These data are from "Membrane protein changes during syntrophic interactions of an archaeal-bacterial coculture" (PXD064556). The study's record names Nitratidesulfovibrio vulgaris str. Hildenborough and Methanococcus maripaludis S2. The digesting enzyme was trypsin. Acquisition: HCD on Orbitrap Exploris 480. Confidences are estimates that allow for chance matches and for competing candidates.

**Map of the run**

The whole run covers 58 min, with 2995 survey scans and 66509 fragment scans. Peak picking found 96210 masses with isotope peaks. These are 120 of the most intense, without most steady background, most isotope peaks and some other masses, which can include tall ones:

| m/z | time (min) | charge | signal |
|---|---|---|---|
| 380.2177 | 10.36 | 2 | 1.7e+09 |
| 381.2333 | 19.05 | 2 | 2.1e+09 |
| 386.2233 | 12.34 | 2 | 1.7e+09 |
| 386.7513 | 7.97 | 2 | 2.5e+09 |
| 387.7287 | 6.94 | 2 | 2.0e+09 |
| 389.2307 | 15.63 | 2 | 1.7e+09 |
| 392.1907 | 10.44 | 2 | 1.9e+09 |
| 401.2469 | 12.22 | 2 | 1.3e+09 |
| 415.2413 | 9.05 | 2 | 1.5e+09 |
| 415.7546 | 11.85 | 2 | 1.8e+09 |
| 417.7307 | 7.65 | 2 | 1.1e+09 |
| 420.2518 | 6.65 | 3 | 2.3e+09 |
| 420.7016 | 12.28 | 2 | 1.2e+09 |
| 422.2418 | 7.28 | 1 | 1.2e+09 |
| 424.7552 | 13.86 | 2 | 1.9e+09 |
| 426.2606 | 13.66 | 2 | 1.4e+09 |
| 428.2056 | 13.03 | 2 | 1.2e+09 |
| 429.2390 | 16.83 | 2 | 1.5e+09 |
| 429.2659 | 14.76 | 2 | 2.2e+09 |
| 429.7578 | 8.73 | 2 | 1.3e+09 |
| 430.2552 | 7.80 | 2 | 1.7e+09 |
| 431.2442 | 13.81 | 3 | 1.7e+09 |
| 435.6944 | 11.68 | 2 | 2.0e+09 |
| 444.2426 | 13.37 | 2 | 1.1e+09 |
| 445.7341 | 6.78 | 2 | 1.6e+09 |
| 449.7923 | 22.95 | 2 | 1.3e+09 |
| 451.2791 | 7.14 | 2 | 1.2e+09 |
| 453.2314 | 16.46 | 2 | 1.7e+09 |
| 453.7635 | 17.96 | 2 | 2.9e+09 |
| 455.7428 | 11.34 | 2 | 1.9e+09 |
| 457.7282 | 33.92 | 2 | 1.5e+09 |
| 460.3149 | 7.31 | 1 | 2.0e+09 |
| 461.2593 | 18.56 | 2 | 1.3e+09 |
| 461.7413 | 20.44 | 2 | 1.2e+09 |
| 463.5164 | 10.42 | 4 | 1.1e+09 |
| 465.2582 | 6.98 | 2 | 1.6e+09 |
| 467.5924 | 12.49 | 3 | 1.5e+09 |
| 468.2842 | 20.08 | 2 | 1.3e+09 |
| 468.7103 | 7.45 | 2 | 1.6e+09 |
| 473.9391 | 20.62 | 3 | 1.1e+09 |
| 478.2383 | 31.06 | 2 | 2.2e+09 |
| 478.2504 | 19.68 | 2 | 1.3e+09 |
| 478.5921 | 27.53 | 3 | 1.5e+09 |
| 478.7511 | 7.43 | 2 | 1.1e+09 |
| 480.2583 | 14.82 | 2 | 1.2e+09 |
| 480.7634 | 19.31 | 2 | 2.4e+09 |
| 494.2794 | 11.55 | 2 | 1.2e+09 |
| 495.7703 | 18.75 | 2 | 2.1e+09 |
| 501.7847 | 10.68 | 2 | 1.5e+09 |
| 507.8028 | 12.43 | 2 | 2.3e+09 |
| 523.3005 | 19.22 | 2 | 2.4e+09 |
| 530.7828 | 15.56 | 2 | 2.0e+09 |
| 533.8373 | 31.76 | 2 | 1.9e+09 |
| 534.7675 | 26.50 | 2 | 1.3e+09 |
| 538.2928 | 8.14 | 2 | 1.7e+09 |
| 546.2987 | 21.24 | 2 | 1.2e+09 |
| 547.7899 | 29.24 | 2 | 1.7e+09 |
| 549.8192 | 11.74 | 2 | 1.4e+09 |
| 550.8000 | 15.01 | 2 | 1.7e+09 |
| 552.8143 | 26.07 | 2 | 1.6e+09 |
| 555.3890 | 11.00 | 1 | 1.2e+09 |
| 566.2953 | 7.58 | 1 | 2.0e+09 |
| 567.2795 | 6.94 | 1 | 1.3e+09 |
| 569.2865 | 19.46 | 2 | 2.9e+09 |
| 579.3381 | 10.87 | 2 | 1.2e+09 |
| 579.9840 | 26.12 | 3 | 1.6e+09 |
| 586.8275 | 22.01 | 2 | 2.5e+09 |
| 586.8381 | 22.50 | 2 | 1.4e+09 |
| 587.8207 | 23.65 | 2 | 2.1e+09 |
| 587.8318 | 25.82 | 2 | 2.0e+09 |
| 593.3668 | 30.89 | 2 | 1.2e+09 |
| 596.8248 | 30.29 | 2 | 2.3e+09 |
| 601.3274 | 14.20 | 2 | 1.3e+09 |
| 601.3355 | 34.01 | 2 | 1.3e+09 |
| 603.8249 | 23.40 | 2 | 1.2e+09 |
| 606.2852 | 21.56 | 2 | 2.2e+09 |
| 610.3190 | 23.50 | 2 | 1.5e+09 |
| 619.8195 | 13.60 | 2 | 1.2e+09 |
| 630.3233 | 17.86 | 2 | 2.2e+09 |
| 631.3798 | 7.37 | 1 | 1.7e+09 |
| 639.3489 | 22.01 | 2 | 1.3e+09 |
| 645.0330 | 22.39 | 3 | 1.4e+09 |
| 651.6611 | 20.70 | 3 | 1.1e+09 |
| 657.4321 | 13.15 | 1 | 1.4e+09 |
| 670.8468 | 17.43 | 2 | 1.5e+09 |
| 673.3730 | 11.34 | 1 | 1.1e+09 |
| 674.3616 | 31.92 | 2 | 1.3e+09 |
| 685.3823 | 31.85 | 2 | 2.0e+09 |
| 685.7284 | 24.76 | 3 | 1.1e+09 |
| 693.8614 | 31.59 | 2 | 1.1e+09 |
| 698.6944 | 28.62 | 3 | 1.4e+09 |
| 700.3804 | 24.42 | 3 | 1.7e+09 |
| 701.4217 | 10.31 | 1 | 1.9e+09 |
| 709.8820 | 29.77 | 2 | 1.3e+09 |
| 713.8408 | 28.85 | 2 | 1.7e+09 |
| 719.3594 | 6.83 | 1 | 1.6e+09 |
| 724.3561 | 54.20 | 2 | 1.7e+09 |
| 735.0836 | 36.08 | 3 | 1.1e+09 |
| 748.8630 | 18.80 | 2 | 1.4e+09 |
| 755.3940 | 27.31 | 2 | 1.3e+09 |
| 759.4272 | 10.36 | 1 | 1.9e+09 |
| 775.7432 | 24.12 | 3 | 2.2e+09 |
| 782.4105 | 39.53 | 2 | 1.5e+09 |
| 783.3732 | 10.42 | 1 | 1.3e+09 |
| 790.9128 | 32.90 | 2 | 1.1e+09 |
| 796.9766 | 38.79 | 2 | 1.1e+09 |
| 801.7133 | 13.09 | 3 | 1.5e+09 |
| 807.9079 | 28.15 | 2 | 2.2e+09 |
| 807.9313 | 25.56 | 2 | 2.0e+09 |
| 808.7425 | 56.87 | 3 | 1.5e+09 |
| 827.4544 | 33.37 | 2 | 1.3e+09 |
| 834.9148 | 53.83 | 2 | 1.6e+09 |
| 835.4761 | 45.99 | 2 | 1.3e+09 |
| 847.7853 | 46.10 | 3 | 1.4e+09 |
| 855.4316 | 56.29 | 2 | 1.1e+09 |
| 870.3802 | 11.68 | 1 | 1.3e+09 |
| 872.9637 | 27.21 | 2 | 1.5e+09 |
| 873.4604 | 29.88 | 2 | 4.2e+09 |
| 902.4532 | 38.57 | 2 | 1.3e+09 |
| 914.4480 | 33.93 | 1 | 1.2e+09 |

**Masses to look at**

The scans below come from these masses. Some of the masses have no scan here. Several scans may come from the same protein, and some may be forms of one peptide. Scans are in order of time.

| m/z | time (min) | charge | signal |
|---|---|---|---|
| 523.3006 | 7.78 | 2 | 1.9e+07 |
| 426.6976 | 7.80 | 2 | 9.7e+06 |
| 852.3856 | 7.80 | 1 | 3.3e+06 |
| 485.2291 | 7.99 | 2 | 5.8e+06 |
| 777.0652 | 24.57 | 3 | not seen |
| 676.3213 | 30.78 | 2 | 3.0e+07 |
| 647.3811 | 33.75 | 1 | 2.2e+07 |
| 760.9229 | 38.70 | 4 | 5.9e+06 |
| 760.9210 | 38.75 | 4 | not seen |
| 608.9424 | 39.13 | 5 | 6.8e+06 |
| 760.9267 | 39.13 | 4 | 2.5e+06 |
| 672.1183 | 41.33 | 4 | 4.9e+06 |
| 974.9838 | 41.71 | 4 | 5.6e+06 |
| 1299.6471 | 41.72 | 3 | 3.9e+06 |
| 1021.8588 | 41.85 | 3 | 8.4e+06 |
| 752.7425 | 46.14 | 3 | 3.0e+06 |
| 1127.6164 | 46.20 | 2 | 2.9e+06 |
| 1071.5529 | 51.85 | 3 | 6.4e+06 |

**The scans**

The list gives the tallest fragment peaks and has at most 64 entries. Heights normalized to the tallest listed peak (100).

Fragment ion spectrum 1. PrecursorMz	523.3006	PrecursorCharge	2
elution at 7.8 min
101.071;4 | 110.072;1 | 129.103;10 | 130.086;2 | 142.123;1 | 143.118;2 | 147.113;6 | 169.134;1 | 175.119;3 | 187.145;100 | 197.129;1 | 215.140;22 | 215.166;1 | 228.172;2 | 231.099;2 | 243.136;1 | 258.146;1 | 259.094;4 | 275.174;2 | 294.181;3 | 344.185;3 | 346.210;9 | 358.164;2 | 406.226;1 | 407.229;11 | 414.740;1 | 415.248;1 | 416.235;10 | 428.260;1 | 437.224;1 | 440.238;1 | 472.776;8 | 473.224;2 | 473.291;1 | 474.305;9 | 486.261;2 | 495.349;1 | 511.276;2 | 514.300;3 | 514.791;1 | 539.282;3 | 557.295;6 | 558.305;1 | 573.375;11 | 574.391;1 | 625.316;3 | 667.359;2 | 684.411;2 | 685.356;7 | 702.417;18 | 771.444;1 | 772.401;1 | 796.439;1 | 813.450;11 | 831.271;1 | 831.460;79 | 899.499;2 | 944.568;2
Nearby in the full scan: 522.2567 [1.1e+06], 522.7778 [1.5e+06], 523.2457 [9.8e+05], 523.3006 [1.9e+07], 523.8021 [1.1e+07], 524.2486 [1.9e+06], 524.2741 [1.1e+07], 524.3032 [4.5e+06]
Peak identities: 147.113 y1 +K | 275.174 y2 +Q | 346.210 y3 +A | 474.305 y4 +K | 573.375 y5 +V | 702.417 y6 +E | 831.460 y7 +E | 416.235 y7^2 | 472.776 y8^2 +I | 215.140 b2 +TI | 344.185 b3 +E | 473.224 b4 +E | 129.103 y1-H2O | 130.086 y1-NH3 | 258.146 y2-NH3 | 684.411 y6-H2O | 813.450 y7-H2O | 407.229 y7-H2O^2 | 197.129 b2-H2O | 187.145 a2 | 514.300 parent-H2O^2 | 514.791 parent-NH3^2 | 228.172 internal VK | 231.099 internal EE-CO | 243.136 internal IE | 259.094 internal EE | 358.164 internal EEV | 486.261 internal EEVK | 101.071 imm(Q)
Sequences that fit:
1. TIEEVKAQK | near certain, 99%
Protein: ATP/GTP-binding site motif A (P-loop):HypB/UreG, nucleotide-binding:Hydrogenase accessory protein HypB (MMP1520, Q6LX33, Methanococcus maripaludis)

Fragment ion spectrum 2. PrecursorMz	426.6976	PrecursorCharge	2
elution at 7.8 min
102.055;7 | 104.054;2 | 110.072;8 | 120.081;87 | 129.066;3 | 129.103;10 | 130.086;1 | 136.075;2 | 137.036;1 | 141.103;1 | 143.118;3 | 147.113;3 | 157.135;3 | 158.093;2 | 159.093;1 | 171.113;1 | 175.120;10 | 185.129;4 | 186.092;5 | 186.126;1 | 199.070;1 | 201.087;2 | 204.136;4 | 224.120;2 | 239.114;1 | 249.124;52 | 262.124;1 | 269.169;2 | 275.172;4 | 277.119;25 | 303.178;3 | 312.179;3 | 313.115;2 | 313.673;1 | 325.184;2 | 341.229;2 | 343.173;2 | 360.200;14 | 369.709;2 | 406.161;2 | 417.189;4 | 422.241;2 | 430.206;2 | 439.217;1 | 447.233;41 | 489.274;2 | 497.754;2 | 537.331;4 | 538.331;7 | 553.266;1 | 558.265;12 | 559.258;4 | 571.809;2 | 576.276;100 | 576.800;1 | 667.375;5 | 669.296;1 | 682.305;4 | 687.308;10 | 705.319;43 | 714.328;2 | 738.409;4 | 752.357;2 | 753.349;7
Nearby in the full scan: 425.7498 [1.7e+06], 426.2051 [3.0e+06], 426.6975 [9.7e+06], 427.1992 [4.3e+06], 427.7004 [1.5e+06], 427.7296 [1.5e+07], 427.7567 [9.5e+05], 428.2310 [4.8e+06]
Peak identities: 175.120 y1 +R | 303.178 y3 +GA | 360.200 y4 +G | 447.233 y5 +S | 224.120 y5^2 | 576.276 y6 +E | 705.319 y7 +E | 277.119 b2 +FE | 406.161 b3 +E | 158.093 y1-NH3 | 343.173 y4-NH3 | 430.206 y5-NH3 | 558.265 y6-H2O | 687.308 y7-H2O | 249.124 a2 | 129.066 internal GA | 102.055 imm(E) | 120.081 imm(F)
Sequences that fit:
1. FEESGGAR | near certain, 99%
Protein: Uncharacterized protein (Dvul_0996, A0A0H3A950, Nitratidesulfovibrio vulgaris)

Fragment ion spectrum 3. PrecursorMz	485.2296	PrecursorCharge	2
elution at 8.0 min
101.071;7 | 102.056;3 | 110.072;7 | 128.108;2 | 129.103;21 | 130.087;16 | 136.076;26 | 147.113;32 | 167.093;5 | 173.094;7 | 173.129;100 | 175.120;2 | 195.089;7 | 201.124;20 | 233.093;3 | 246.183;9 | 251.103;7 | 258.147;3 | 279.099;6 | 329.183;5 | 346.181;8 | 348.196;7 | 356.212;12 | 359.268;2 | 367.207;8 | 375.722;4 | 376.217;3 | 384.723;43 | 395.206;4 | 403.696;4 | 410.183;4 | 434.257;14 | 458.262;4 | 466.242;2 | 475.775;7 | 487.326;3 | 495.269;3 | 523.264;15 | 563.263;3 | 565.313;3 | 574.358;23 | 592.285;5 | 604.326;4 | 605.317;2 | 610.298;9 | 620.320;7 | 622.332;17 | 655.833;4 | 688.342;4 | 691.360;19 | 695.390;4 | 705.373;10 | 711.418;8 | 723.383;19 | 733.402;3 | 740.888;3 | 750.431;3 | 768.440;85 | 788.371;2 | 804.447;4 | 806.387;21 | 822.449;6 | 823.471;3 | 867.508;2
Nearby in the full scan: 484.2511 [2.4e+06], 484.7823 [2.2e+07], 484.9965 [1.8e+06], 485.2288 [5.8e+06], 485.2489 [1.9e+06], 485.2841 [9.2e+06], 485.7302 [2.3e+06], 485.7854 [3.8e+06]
Peak identities: 147.113 y1 +K | 620.320 y5 | 691.360 y6 +A | 346.181 y6^2 | 806.387 y7 +D | 403.696 y7^2 | 279.099 b2 +YD | 563.263 b5 +AGR | 129.103 y1-H2O | 130.087 y1-NH3 | 258.147 y2-H2O | 788.371 y7-H2O | 251.103 a2 | 102.056 imm(E) | 136.076 imm(Y)
Sequences that fit:
1. YDAGRMEK | near certain, 98%
Protein: ATP/GTP-binding site motif A (P-loop):HypB/UreG, nucleotide-binding:Hydrogenase accessory protein HypB (MMP1520, Q6LX33, Methanococcus maripaludis)
Probably co-isolated: TVGHSQLVK, charge 2, m/z 484.78; its peaks: 201.124 b2 | 246.183 y2 | 359.268 y3 | 395.206 b4 | 487.326 y4 | 574.358 y5 | 610.298 b6 | 711.418 y6 | 723.383 b7 | 768.440 y7 | 822.449 b8 | 867.508 y8

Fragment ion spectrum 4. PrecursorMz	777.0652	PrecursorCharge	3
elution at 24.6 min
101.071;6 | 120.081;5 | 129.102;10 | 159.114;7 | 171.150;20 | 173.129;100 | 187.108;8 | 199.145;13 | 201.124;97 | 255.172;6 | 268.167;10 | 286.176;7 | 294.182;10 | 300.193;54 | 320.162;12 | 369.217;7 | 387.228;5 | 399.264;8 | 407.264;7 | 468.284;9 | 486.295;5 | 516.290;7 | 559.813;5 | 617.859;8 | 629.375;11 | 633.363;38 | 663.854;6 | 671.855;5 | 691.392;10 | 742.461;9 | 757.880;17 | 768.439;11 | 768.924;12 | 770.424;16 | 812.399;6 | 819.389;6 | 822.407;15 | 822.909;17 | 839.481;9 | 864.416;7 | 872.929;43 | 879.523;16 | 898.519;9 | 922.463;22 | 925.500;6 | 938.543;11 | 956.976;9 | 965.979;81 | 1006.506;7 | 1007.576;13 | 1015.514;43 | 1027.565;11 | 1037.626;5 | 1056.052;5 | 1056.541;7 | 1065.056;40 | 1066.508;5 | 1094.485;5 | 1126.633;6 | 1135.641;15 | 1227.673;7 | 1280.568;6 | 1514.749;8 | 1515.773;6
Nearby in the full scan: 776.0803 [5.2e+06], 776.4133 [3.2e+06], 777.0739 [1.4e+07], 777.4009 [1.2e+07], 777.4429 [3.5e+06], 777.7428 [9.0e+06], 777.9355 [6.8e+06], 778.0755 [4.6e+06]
Peak identities: 294.182 y2 +FK | 407.264 y3 +I | 633.363 y5 +PE | 770.424 y6 +H | 898.519 y7 +K | 1027.565 y8 +E | 1126.633 y9 +V | 1227.673 y10 +T | 671.855 y11^2 +D | 1514.749 y13 +GD | 757.880 y13^2 | 822.407 y14^2 +E | 872.929 y15^2 +T | 922.463 y16^2 +V | 965.979 y17^2 +S | 1015.514 y18^2 +V | 1065.056 y19^2 +V | 201.124 b2 +TV | 300.193 b3 +V | 399.264 b4 +V | 486.295 b5 +S | 129.102 y1-H2O | 864.416 y15-NH3^2 | 956.976 y17-H2O^2 | 1006.506 y18-H2O^2 | 1056.052 y19-H2O^2 | 1056.541 y19-NH3^2 | 468.284 b5-H2O | 173.129 a2 | 159.114 internal VS-CO | 171.150 internal VV-CO | 187.108 internal VS | 199.145 internal VV | 268.167 internal VVS-H2O | 286.176 internal VVS | 387.228 internal VSVT | 120.081 imm(F) | 822.909 y14^2+i
Sequences that fit:
1. TVVVSVTEGDDTVEKHPEIFK | very likely, 90%
Protein: ATP/GTP-binding site motif A (P-loop):HypB/UreG, nucleotide-binding:Hydrogenase accessory protein HypB (MMP1520, Q6LX33, Methanococcus maripaludis)

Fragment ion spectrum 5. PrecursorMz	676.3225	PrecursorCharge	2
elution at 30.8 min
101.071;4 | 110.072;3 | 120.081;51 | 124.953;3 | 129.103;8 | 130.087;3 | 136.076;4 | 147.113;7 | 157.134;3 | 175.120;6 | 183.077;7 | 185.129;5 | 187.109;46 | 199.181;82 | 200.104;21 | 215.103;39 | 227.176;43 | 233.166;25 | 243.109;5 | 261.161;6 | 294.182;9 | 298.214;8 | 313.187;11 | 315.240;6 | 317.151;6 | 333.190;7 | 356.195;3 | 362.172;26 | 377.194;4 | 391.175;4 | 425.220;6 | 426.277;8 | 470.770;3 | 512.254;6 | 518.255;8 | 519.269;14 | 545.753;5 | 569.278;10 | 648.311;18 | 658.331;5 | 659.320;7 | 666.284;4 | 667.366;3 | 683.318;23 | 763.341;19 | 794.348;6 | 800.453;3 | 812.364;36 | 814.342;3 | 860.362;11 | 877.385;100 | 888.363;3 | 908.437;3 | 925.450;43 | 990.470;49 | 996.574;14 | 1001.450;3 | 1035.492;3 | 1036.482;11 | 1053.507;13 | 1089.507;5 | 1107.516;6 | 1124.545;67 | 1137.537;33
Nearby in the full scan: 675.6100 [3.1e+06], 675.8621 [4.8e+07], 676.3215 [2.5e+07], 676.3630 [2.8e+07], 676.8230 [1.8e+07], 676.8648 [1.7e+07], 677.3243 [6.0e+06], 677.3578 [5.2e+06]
Peak identities: 175.120 y1 +R | 333.190 y3 +SA | 519.269 y4 +W | 648.311 y5 +E | 763.341 y6 +D | 877.385 y7 +N | 990.470 y8 +I | 1137.537 y9 +F | 569.278 y9^2 | 215.103 b2 +DV | 362.172 b3 +F | 860.362 y7-NH3 | 1001.450 b8-H2O | 187.109 a2 | 233.166 internal FI-CO | 261.161 internal FI | 120.081 imm(F)
Sequences that fit:
1. DVFINDEWSAR | near certain, 99%
Protein: Uncharacterized protein (Dvul_0996, A0A0H3A950, Nitratidesulfovibrio vulgaris)

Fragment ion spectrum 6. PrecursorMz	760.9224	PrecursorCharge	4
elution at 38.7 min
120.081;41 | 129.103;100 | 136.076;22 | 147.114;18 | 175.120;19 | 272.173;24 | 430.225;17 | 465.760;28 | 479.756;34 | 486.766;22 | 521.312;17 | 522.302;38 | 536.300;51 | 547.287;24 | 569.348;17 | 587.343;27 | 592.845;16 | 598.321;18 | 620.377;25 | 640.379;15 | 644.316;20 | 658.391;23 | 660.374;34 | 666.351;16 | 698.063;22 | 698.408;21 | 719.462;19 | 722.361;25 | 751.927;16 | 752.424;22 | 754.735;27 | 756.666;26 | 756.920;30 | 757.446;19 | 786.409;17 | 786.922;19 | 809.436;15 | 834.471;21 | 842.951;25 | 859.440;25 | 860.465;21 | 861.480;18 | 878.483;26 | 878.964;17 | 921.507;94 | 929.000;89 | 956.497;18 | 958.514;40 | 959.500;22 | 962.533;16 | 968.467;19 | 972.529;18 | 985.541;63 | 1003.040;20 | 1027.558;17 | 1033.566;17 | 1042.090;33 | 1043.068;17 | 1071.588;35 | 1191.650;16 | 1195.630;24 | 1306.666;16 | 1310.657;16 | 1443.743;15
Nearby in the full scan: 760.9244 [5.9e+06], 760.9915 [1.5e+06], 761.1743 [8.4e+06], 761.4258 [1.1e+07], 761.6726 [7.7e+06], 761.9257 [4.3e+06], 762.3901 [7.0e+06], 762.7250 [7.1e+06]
Peak identities: 147.114 y1 +K | 521.312 y4 +NFI | 620.377 y5 +V | 834.471 y7 +DV | 921.507 y8 +S | 1191.650 y11 +NGV | 1306.666 y12 +D | 1443.743 y13 +H | 722.361 y13^2 | 786.409 y14^2 +K | 842.951 y15^2 +I | 878.483 y16^2 +A | 929.000 y17^2 +T | 985.541 y18^2 +L | 1042.090 y19^2 +L | 859.440 b7 | 430.225 b7^2 | 958.514 b8 +V | 479.756 b8^2 | 1071.588 b9 +L | 536.300 b9^2 | 592.845 b10^2 +L | 129.103 y1-H2O | 1033.566 y19-NH3^2 | 756.666 parent-NH3^4 | 120.081 imm(F) | 756.920 parent-NH3^4+i
Sequences that fit:
1. KINKDMEVLLTAIKHDNGVSDVVNFIK | near certain, 99%
Protein: ATP/GTP-binding site motif A (P-loop):HypB/UreG, nucleotide-binding:Hydrogenase accessory protein HypB (MMP1520, Q6LX33, Methanococcus maripaludis)

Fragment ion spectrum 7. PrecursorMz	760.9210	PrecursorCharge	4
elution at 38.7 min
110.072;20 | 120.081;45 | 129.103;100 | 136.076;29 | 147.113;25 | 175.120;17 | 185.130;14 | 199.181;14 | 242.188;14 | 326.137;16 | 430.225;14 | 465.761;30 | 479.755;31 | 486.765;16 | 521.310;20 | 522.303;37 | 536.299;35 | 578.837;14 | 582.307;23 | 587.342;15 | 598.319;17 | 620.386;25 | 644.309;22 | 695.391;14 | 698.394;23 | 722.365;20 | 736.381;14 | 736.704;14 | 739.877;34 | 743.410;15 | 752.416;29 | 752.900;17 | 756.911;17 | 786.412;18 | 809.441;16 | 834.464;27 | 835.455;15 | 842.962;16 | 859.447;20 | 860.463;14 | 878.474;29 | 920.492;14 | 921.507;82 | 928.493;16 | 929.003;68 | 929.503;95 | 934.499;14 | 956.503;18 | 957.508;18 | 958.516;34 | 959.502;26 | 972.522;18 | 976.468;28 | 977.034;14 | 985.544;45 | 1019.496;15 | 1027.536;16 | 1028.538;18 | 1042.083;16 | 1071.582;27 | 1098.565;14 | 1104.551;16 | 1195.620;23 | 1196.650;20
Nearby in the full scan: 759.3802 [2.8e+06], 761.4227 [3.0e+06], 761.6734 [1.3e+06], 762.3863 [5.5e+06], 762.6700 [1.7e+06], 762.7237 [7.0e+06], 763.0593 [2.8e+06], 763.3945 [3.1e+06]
Same precursor as scan 6 and at about the same time. The peaks in common include scan 6's y8, y13^2, y14^2, y15^2, y16^2, y17^2, y18^2 and y19^2.
Peak identities: 147.113 y1 +K | 521.310 y4 +NFI | 620.386 y5 +V | 834.464 y7 +DV | 921.507 y8 +S | 722.365 y13^2 | 786.412 y14^2 +K | 842.962 y15^2 +I | 878.474 y16^2 +A | 929.003 y17^2 +T | 985.544 y18^2 +L | 1042.083 y19^2 +L | 242.188 b2 +KI | 859.447 b7 | 430.225 b7^2 | 958.516 b8 +V | 479.755 b8^2 | 1071.582 b9 +L | 536.299 b9^2 | 129.103 y1-H2O | 920.492 y17-NH3^2 | 977.034 y18-NH3^2 | 185.130 internal AI | 110.072 imm(H) | 120.081 imm(F) | 929.503 y17^2+i
Sequences that fit:
1. KINKDMEVLLTAIKHDNGVSDVVNFIK | near certain, 99%
Protein: ATP/GTP-binding site motif A (P-loop):HypB/UreG, nucleotide-binding:Hydrogenase accessory protein HypB (MMP1520, Q6LX33, Methanococcus maripaludis)

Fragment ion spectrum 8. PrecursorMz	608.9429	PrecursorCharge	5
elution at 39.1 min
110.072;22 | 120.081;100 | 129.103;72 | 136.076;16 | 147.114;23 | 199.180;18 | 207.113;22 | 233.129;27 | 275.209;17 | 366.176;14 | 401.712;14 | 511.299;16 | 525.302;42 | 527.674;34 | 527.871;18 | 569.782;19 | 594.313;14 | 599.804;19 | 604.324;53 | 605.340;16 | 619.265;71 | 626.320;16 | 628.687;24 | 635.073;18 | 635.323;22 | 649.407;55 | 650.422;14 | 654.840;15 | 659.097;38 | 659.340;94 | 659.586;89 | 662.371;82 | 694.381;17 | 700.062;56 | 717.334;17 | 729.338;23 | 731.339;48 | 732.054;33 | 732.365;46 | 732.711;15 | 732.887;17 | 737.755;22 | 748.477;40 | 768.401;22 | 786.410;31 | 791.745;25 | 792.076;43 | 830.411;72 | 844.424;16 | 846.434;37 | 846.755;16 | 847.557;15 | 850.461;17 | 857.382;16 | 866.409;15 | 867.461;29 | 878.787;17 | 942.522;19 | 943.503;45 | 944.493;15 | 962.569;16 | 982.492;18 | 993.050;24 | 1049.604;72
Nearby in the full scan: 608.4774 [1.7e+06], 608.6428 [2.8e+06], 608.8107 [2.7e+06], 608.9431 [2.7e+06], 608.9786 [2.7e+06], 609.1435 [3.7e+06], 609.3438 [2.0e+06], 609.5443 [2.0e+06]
Peak identities: 147.114 y1 +K | 275.209 y2 +K | 649.407 y5 +NFI | 748.477 y6 +V | 962.569 y8 +DV | 1049.604 y9 +S | 525.302 y9^2 | 786.410 y14^2 | 850.461 y15^2 +K | 942.522 y17^2 +AI | 628.687 y17^3 | 993.050 y18^2 +T | 662.371 y18^3 | 700.062 y19^3 +L | 737.755 y20^3 +L | 731.339 b6 | 366.176 b6^2 | 830.411 b7 +V | 943.503 b8 +L | 732.054 b20^3 | 129.103 y1-H2O | 605.340 parent-H2O^5 | 110.072 imm(H) | 120.081 imm(F)
Sequences that fit:
1. INKDMEVLLTAIKHDNGVSDVVNFIKK | near certain, 99%
Protein: ATP/GTP-binding site motif A (P-loop):HypB/UreG, nucleotide-binding:Hydrogenase accessory protein HypB (MMP1520, Q6LX33, Methanococcus maripaludis)

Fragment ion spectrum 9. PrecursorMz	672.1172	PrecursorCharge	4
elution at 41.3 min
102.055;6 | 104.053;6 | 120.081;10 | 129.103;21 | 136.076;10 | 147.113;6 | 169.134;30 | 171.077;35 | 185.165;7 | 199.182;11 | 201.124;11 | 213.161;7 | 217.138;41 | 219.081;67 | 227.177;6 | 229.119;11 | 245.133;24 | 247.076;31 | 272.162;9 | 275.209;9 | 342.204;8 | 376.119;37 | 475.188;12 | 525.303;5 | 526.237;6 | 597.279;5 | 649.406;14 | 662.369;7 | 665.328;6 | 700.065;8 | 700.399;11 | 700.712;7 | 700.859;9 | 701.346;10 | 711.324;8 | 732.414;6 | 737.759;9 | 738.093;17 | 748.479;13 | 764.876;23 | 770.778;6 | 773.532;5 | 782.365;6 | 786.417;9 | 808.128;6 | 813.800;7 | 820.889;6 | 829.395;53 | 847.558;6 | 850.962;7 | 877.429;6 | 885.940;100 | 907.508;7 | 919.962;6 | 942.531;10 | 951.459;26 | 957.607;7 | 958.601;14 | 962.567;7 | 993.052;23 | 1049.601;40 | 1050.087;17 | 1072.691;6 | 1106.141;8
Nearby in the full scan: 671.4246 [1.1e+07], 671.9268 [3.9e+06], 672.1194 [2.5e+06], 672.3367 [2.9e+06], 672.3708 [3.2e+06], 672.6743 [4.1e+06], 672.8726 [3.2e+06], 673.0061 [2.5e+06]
Compared with scan 8, this peptide measures about 355.24 Da lighter. Shared peaks include scan 8's y9, y9^2, y14^2, y17^2, y18^2, y18^3, y19^3 and y20^3.
Peak identities: 147.113 y1 +K | 275.209 y2 +K | 649.406 y5 +NFI | 217.138 y5^3 | 748.479 y6 +V | 962.567 y8 +DV | 1049.601 y9 +S | 525.303 y9^2 | 786.417 y14^2 | 942.531 y17^2 +AIK | 993.052 y18^2 +T | 662.369 y18^3 | 700.065 y19^3 +L | 1106.141 y20^2 +L | 737.759 y20^3 | 770.778 y21^3 +V | 813.800 y22^3 +E | 247.076 b2 +DM | 376.119 b3 +E | 475.188 b4 +V | 701.346 b6 +LL | 919.962 b17^2 | 129.103 y1-H2O | 219.081 a2 | 185.165 internal VL-CO | 199.182 internal LL-CO | 201.124 internal EV-CO | 213.161 internal VL | 227.177 internal LL | 229.119 internal EV | 342.204 internal EVL | 102.055 imm(E) | 104.053 imm(M) | 120.081 imm(F) | 700.399 y19^3+i | 738.093 y20^3+i
Sequences that fit:
1. DMEVLLTAIKHDNGVSDVVNFIKK | near certain, 99%
Protein: ATP/GTP-binding site motif A (P-loop):HypB/UreG, nucleotide-binding:Hydrogenase accessory protein HypB (MMP1520, Q6LX33, Methanococcus maripaludis)

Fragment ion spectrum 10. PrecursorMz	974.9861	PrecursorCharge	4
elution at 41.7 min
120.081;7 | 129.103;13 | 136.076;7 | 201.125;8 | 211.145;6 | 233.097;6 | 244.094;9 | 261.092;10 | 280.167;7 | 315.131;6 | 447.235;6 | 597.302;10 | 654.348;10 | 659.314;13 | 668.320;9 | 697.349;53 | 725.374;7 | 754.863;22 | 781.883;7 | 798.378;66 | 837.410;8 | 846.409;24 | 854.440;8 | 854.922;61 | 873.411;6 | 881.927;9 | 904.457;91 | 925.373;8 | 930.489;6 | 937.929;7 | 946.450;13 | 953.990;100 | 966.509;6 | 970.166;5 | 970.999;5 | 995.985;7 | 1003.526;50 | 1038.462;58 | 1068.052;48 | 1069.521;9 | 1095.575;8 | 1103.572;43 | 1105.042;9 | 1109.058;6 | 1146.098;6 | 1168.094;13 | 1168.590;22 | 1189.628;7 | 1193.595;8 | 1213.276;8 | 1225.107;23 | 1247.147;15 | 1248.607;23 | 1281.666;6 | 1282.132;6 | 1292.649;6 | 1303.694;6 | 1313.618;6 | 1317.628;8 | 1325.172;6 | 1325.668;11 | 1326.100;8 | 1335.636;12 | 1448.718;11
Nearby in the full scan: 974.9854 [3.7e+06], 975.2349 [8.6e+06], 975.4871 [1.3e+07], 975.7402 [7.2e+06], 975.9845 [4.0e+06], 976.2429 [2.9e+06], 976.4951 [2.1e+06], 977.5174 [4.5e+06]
Peak identities: 447.235 y5 | 697.349 y13^2 | 754.863 y14^2 +D | 798.378 y15^2 +S | 854.922 y16^2 +L | 904.457 y17^2 +V | 953.990 y18^2 +V | 1003.526 y19^2 +V | 1068.052 y20^2 +E | 1103.572 y21^2 +A | 1168.094 y22^2 +E | 1225.107 y23^2 +N | 1281.666 y24^2 +L | 1325.172 y25^2 +S | 261.092 b2 +ME | 925.373 b7 | 1038.462 b8 +L | 1248.607 b10 +PL | 1335.636 b11 +S | 668.320 b11^2 | 1448.718 b12 +L | 781.883 b13^2 +N | 846.409 b14^2 +E | 881.927 b15^2 +A | 946.450 b16^2 +E | 995.985 b17^2 +V | 1317.628 b11-H2O | 659.314 b11-H2O^2 | 837.410 b14-H2O^2 | 873.411 b15-NH3^2 | 937.929 b16-NH3^2 | 233.097 a2 | 201.125 internal LS | 211.145 internal LP | 244.094 internal NE | 315.131 internal NEA | 654.348 internal PLSLNE | 120.081 imm(F) | 136.076 imm(Y) | 1168.590 y22^2+i | 1325.668 y25^2+i
Sequences that fit:
1. MEYTERDLPLSLNEAEVVVLSDGTQVRFEESGGAR | near certain, 99%
Protein: Uncharacterized protein (Dvul_0996, A0A0H3A950, Nitratidesulfovibrio vulgaris)

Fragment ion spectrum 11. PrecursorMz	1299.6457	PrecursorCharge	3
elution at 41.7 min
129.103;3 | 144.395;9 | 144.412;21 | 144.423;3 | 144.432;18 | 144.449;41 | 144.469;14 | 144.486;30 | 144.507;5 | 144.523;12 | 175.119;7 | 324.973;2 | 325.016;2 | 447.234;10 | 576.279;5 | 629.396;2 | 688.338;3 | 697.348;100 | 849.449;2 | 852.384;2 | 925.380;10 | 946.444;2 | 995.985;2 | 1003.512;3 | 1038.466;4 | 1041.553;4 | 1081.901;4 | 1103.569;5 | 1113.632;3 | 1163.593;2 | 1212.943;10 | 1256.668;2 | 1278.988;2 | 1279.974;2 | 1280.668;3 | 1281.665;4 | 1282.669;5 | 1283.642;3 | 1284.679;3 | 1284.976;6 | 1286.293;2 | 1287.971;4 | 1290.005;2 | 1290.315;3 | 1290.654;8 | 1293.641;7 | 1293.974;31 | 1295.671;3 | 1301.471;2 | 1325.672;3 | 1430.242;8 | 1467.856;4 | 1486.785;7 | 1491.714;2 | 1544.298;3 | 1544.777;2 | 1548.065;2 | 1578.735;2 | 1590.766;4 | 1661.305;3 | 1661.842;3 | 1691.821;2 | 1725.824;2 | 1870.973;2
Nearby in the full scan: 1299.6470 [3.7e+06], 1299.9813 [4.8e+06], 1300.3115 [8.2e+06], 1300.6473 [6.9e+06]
Same neutral mass as scan 10, at another charge and at about the same time. Recurring here: that scan's b8, b16^2, b17^2, y5, y13^2, y19^2, y21^2 and y24^2.
Peak identities: 175.119 y1 +R | 447.234 y5 | 576.279 y6 +E | 852.384 y8 +FE | 697.348 y13^2 | 1003.512 y19^2 | 1103.569 y21^2 +AE | 1281.665 y24^2 +LNE | 1430.242 y27^2 +PLS | 1486.785 y28^2 +L | 1544.298 y29^2 +D | 925.380 b7 | 1038.466 b8 +L | 1691.821 b14 | 946.444 b16^2 +AE | 995.985 b17^2 +V | 1661.305 b29^2 | 1725.824 b30^2 +E | 688.338 y13-H2O^2 | 1491.714 y14-NH3 | 1578.735 y15-NH3 | 1544.777 b13-H2O | 1293.641 parent-H2O^3 | 1293.974 parent-NH3^3
Sequences that fit:
1. MEYTERDLPLSLNEAEVVVLSDGTQVRFEESGGAR | very likely, 90%
Protein: Uncharacterized protein (Dvul_0996, A0A0H3A950, Nitratidesulfovibrio vulgaris)

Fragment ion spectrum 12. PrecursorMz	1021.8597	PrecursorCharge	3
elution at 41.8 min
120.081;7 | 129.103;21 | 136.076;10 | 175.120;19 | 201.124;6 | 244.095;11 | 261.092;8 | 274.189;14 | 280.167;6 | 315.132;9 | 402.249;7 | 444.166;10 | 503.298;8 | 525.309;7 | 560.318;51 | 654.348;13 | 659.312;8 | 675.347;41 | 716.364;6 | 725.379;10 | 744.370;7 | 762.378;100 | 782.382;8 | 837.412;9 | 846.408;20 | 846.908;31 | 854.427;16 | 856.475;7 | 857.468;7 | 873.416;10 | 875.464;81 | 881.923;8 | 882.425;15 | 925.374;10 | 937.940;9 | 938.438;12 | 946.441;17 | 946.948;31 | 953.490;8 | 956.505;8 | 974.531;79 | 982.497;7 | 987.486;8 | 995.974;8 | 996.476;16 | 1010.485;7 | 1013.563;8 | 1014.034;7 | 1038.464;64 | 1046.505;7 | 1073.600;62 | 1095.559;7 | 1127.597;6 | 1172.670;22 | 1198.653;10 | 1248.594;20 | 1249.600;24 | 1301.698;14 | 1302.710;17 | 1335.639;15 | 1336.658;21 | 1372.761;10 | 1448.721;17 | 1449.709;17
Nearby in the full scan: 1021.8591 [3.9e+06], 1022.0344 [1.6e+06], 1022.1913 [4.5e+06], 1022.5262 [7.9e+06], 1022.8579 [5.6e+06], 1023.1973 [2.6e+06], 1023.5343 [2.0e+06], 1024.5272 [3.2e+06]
Against scan 11, the neutral mass is about 833.36 Da lighter. Recurring here: that scan's b7, b8, b16^2, b17^2 and y1. Moved by the same mass, divided by the ion's charge: scan 11's y27^2 to 1013.563 (y19^2 here), y29^2 to 1127.597 (y21^2 here).
Peak identities: 175.120 y1 +R | 274.189 y2 +V | 402.249 y3 +Q | 503.298 y4 +T | 560.318 y5 +G | 675.347 y6 +D | 762.378 y7 +S | 875.464 y8 +L | 974.531 y9 +V | 1073.600 y10 +V | 1172.670 y11 +V | 1301.698 y12 +E | 1372.761 y13 +A | 1013.563 y19^2 | 1127.597 y21^2 +DL | 261.092 b2 +ME | 925.374 b7 | 1038.464 b8 +L | 1248.594 b10 +PL | 1335.639 b11 +S | 1448.721 b12 +L | 846.408 b14^2 +NE | 881.923 b15^2 +A | 946.441 b16^2 +E | 995.974 b17^2 +V | 744.370 y7-H2O | 659.312 b11-H2O^2 | 837.412 b14-H2O^2 | 873.416 b15-NH3^2 | 937.940 b16-NH3^2 | 201.124 internal LS | 244.095 internal NE | 315.132 internal NEA | 525.309 internal PLSLN | 654.348 internal PLSLNE | 136.076 imm(Y) | 846.908 b14^2+i | 882.425 b15^2+i | 938.438 b16-NH3^2+i | 946.948 b16^2+i | 996.476 b17^2+i | 1249.600 b10+i | 1302.710 y12+i
Sequences that fit:
1. MEYTERDLPLSLNEAEVVVLSDGTQVR | near certain, 99%
Protein: Uncharacterized protein (Dvul_0996, A0A0H3A950, Nitratidesulfovibrio vulgaris)

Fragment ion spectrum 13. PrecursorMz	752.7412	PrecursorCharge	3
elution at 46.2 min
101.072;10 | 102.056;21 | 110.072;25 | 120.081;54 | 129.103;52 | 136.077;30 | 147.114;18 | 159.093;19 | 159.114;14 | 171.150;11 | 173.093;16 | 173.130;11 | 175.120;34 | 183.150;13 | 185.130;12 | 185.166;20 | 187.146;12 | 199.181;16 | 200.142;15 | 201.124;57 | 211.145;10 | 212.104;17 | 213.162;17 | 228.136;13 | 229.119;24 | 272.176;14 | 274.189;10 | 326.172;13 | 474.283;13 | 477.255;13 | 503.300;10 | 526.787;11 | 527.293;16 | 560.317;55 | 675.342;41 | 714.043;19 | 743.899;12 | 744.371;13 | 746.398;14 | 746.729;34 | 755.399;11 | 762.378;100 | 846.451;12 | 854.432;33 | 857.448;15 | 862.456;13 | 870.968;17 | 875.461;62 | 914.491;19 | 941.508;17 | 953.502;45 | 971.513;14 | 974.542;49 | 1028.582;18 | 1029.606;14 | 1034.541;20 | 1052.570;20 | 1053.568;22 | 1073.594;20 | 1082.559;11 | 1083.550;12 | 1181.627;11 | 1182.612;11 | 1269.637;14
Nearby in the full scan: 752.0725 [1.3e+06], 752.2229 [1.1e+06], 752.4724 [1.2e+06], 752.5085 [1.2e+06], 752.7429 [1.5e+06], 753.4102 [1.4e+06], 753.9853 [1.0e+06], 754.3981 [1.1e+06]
Peak identities: 175.120 y1 +R | 274.189 y2 +V | 503.300 y4 +TQ | 560.317 y5 +G | 675.342 y6 +D | 762.378 y7 +S | 875.461 y8 +L | 974.542 y9 +V | 1073.594 y10 +V | 229.119 b2 +DL | 326.172 b3 +P | 953.502 b9 | 744.371 y7-H2O | 857.448 y8-H2O | 201.124 a2 | 746.398 parent-NH3^3 | 183.150 internal LP-CO | 185.166 internal VL-CO | 200.142 internal LN-CO | 211.145 internal LP | 213.162 internal VL | 228.136 internal LN | 101.072 imm(Q) | 102.056 imm(E) | 746.729 parent-NH3^3+i
Sequences that fit:
1. DLPLSLNEAEVVVLSDGTQVR as its M+2 isotope | near certain, 98%
Protein: Uncharacterized protein (Dvul_0996, A0A0H3A950, Nitratidesulfovibrio vulgaris)

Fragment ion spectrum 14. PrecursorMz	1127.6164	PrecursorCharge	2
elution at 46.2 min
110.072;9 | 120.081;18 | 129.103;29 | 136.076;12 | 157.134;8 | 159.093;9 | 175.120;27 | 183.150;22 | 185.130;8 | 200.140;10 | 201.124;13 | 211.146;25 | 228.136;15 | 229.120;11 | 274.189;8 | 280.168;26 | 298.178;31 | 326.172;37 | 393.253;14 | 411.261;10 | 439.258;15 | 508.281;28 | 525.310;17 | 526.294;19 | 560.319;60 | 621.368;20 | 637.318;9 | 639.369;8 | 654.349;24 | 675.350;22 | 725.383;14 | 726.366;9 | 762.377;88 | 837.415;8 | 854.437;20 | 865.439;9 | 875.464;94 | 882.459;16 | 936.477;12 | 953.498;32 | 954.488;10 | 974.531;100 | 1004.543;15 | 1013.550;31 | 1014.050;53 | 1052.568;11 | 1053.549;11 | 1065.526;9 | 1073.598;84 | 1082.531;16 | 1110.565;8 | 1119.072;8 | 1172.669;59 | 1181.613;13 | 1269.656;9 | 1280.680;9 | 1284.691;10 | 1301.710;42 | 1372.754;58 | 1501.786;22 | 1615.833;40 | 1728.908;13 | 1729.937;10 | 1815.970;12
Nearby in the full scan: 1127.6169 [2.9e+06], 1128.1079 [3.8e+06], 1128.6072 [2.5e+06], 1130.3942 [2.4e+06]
Against scan 12, this peptide measures about 809.34 Da lighter. Shared peaks include scan 12's y7, y8, y9, y10, y11, y12, y13 and y19^2. Shifted by that mass: scan 12's b8 to 229.120 (b2 here), b10 to 439.258 (b4 here), b11 to 526.294 (b5 here), b12 to 639.369 (b6 here).
Peak identities: 175.120 y1 +R | 274.189 y2 +V | 560.319 y5 +GTQ | 675.350 y6 +D | 762.377 y7 +S | 875.464 y8 +L | 974.531 y9 +V | 1073.598 y10 +V | 1172.669 y11 +V | 1301.710 y12 +E | 1372.754 y13 +A | 1501.786 y14 +E | 1615.833 y15 +N | 1728.908 y16 +L | 1815.970 y17 +S | 1013.550 y19^2 +PL | 229.120 b2 +DL | 326.172 b3 +P | 439.258 b4 +L | 526.294 b5 +S | 639.369 b6 +L | 882.459 b8 +NE | 953.498 b9 +A | 1082.531 b10 +E | 1181.613 b11 +V | 1280.680 b12 +V | 1284.691 y12-NH3 | 1004.543 y19-H2O^2 | 508.281 b5-H2O | 621.368 b6-H2O | 865.439 b8-NH3 | 936.477 b9-NH3 | 1065.526 b10-NH3 | 201.124 a2 | 298.178 a3 | 411.261 a4 | 183.150 internal LP-CO | 200.140 internal LN-CO | 211.146 internal LP | 228.136 internal LN | 525.310 internal PLSLN | 654.349 internal PLSLNE | 1014.050 y19^2+i
Sequences that fit:
1. DLPLSLNEAEVVVLSDGTQVR | very likely, 90%
Protein: Uncharacterized protein (Dvul_0996, A0A0H3A950, Nitratidesulfovibrio vulgaris)

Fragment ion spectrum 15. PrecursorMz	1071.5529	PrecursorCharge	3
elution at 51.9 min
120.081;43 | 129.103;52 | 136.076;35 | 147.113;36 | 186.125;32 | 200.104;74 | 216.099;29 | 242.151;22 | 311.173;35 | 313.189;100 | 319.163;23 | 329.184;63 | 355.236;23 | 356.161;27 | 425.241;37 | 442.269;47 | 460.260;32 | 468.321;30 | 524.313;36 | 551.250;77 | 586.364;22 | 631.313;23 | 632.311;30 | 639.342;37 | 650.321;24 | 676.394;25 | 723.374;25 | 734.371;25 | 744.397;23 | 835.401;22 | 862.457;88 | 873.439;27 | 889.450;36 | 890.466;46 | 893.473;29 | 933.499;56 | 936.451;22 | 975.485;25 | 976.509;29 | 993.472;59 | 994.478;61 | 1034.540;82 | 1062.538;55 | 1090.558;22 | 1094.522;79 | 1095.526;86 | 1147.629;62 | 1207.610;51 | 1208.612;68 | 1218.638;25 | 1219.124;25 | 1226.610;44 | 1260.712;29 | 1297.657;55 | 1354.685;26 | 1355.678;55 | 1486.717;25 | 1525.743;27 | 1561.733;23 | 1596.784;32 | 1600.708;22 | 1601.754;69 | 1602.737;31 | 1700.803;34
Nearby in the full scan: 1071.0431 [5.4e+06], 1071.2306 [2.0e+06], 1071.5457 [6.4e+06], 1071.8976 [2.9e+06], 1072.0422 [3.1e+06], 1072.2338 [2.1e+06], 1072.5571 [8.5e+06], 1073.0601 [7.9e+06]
Peak identities: 147.113 y1 +K | 676.394 y6 | 862.457 y8 +GE | 933.499 y9 +A | 1034.540 y10 +T | 1147.629 y11 +L | 1260.712 y12 +L | 890.466 y17^2 | 200.104 b2 +AQ | 313.189 b3 +L | 460.260 b4 +F | 1090.558 b10 | 129.103 y1-H2O | 631.313 internal PGAEYL | 120.081 imm(F) | 136.076 imm(Y)
Sequences that fit:
1. AQLFPGAEYLLETPSGN[+0.9840]YLLTAGESTLEVK | very likely, 85%
2. other | long shot, 15%
Protein: Uncharacterized protein (Dvul_0996, A0A0H3A950, Nitratidesulfovibrio vulgaris)

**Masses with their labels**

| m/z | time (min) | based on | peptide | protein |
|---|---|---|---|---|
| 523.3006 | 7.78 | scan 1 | TIEEVKAQK | ATP/GTP-binding site motif A (P-loop):HypB/UreG, nucleotide-binding:Hydrogenase accessory protein HypB (Q6LX33) |
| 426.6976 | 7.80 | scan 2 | FEESGGAR | Uncharacterized protein (A0A0H3A950) |
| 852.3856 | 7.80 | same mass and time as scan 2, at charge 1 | FEESGGAR | Uncharacterized protein (A0A0H3A950) |
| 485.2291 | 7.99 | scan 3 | YDAGRMEK | ATP/GTP-binding site motif A (P-loop):HypB/UreG, nucleotide-binding:Hydrogenase accessory protein HypB (Q6LX33) |
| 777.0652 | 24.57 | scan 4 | TVVVSVTEGDDTVEKHPEIFK | ATP/GTP-binding site motif A (P-loop):HypB/UreG, nucleotide-binding:Hydrogenase accessory protein HypB (Q6LX33) |
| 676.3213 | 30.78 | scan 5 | DVFINDEWSAR | Uncharacterized protein (A0A0H3A950) |
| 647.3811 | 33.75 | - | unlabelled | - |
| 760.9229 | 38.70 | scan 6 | KINKDMEVLLTAIKHDNGVSDVVNFIK | ATP/GTP-binding site motif A (P-loop):HypB/UreG, nucleotide-binding:Hydrogenase accessory protein HypB (Q6LX33) |
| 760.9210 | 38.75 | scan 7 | KINKDMEVLLTAIKHDNGVSDVVNFIK | ATP/GTP-binding site motif A (P-loop):HypB/UreG, nucleotide-binding:Hydrogenase accessory protein HypB (Q6LX33) |
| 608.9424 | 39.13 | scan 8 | INKDMEVLLTAIKHDNGVSDVVNFIKK | ATP/GTP-binding site motif A (P-loop):HypB/UreG, nucleotide-binding:Hydrogenase accessory protein HypB (Q6LX33) |
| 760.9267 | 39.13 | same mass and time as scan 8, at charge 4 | INKDMEVLLTAIKHDNGVSDVVNFIKK | ATP/GTP-binding site motif A (P-loop):HypB/UreG, nucleotide-binding:Hydrogenase accessory protein HypB (Q6LX33) |
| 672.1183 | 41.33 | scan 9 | DMEVLLTAIKHDNGVSDVVNFIKK | ATP/GTP-binding site motif A (P-loop):HypB/UreG, nucleotide-binding:Hydrogenase accessory protein HypB (Q6LX33) |
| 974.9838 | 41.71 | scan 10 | MEYTERDLPLSLNEAEVVVLSDGTQVRFEESGGAR | Uncharacterized protein (A0A0H3A950) |
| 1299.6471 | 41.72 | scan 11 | MEYTERDLPLSLNEAEVVVLSDGTQVRFEESGGAR | Uncharacterized protein (A0A0H3A950) |
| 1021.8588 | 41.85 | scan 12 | MEYTERDLPLSLNEAEVVVLSDGTQVR | Uncharacterized protein (A0A0H3A950) |
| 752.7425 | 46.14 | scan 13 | DLPLSLNEAEVVVLSDGTQVR as its M+2 isotope | Uncharacterized protein (A0A0H3A950) |
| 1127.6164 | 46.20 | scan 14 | DLPLSLNEAEVVVLSDGTQVR | Uncharacterized protein (A0A0H3A950) |
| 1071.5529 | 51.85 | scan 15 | AQLFPGAEYLLETPSGN[+0.9840]YLLTAGESTLEVK | Uncharacterized protein (A0A0H3A950) |

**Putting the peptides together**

- Scans 1, 3, 4, 6, 7, 8 and 9: 6 peptides of ATP/GTP-binding site motif A (P-loop):HypB/UreG, nucleotide-binding:Hydrogenase accessory protein HypB (MMP1520, Q6LX33, Methanococcus maripaludis). These scans cover residues 74-81, 139-159 and 188-224 of its 224 residues.
- Scans 2, 5, 10, 11, 12, 13, 14 and 15: 6 peptides of Uncharacterized protein (Dvul_0996, A0A0H3A950, Nitratidesulfovibrio vulgaris). These scans cover residues 1-76 of its 78 residues.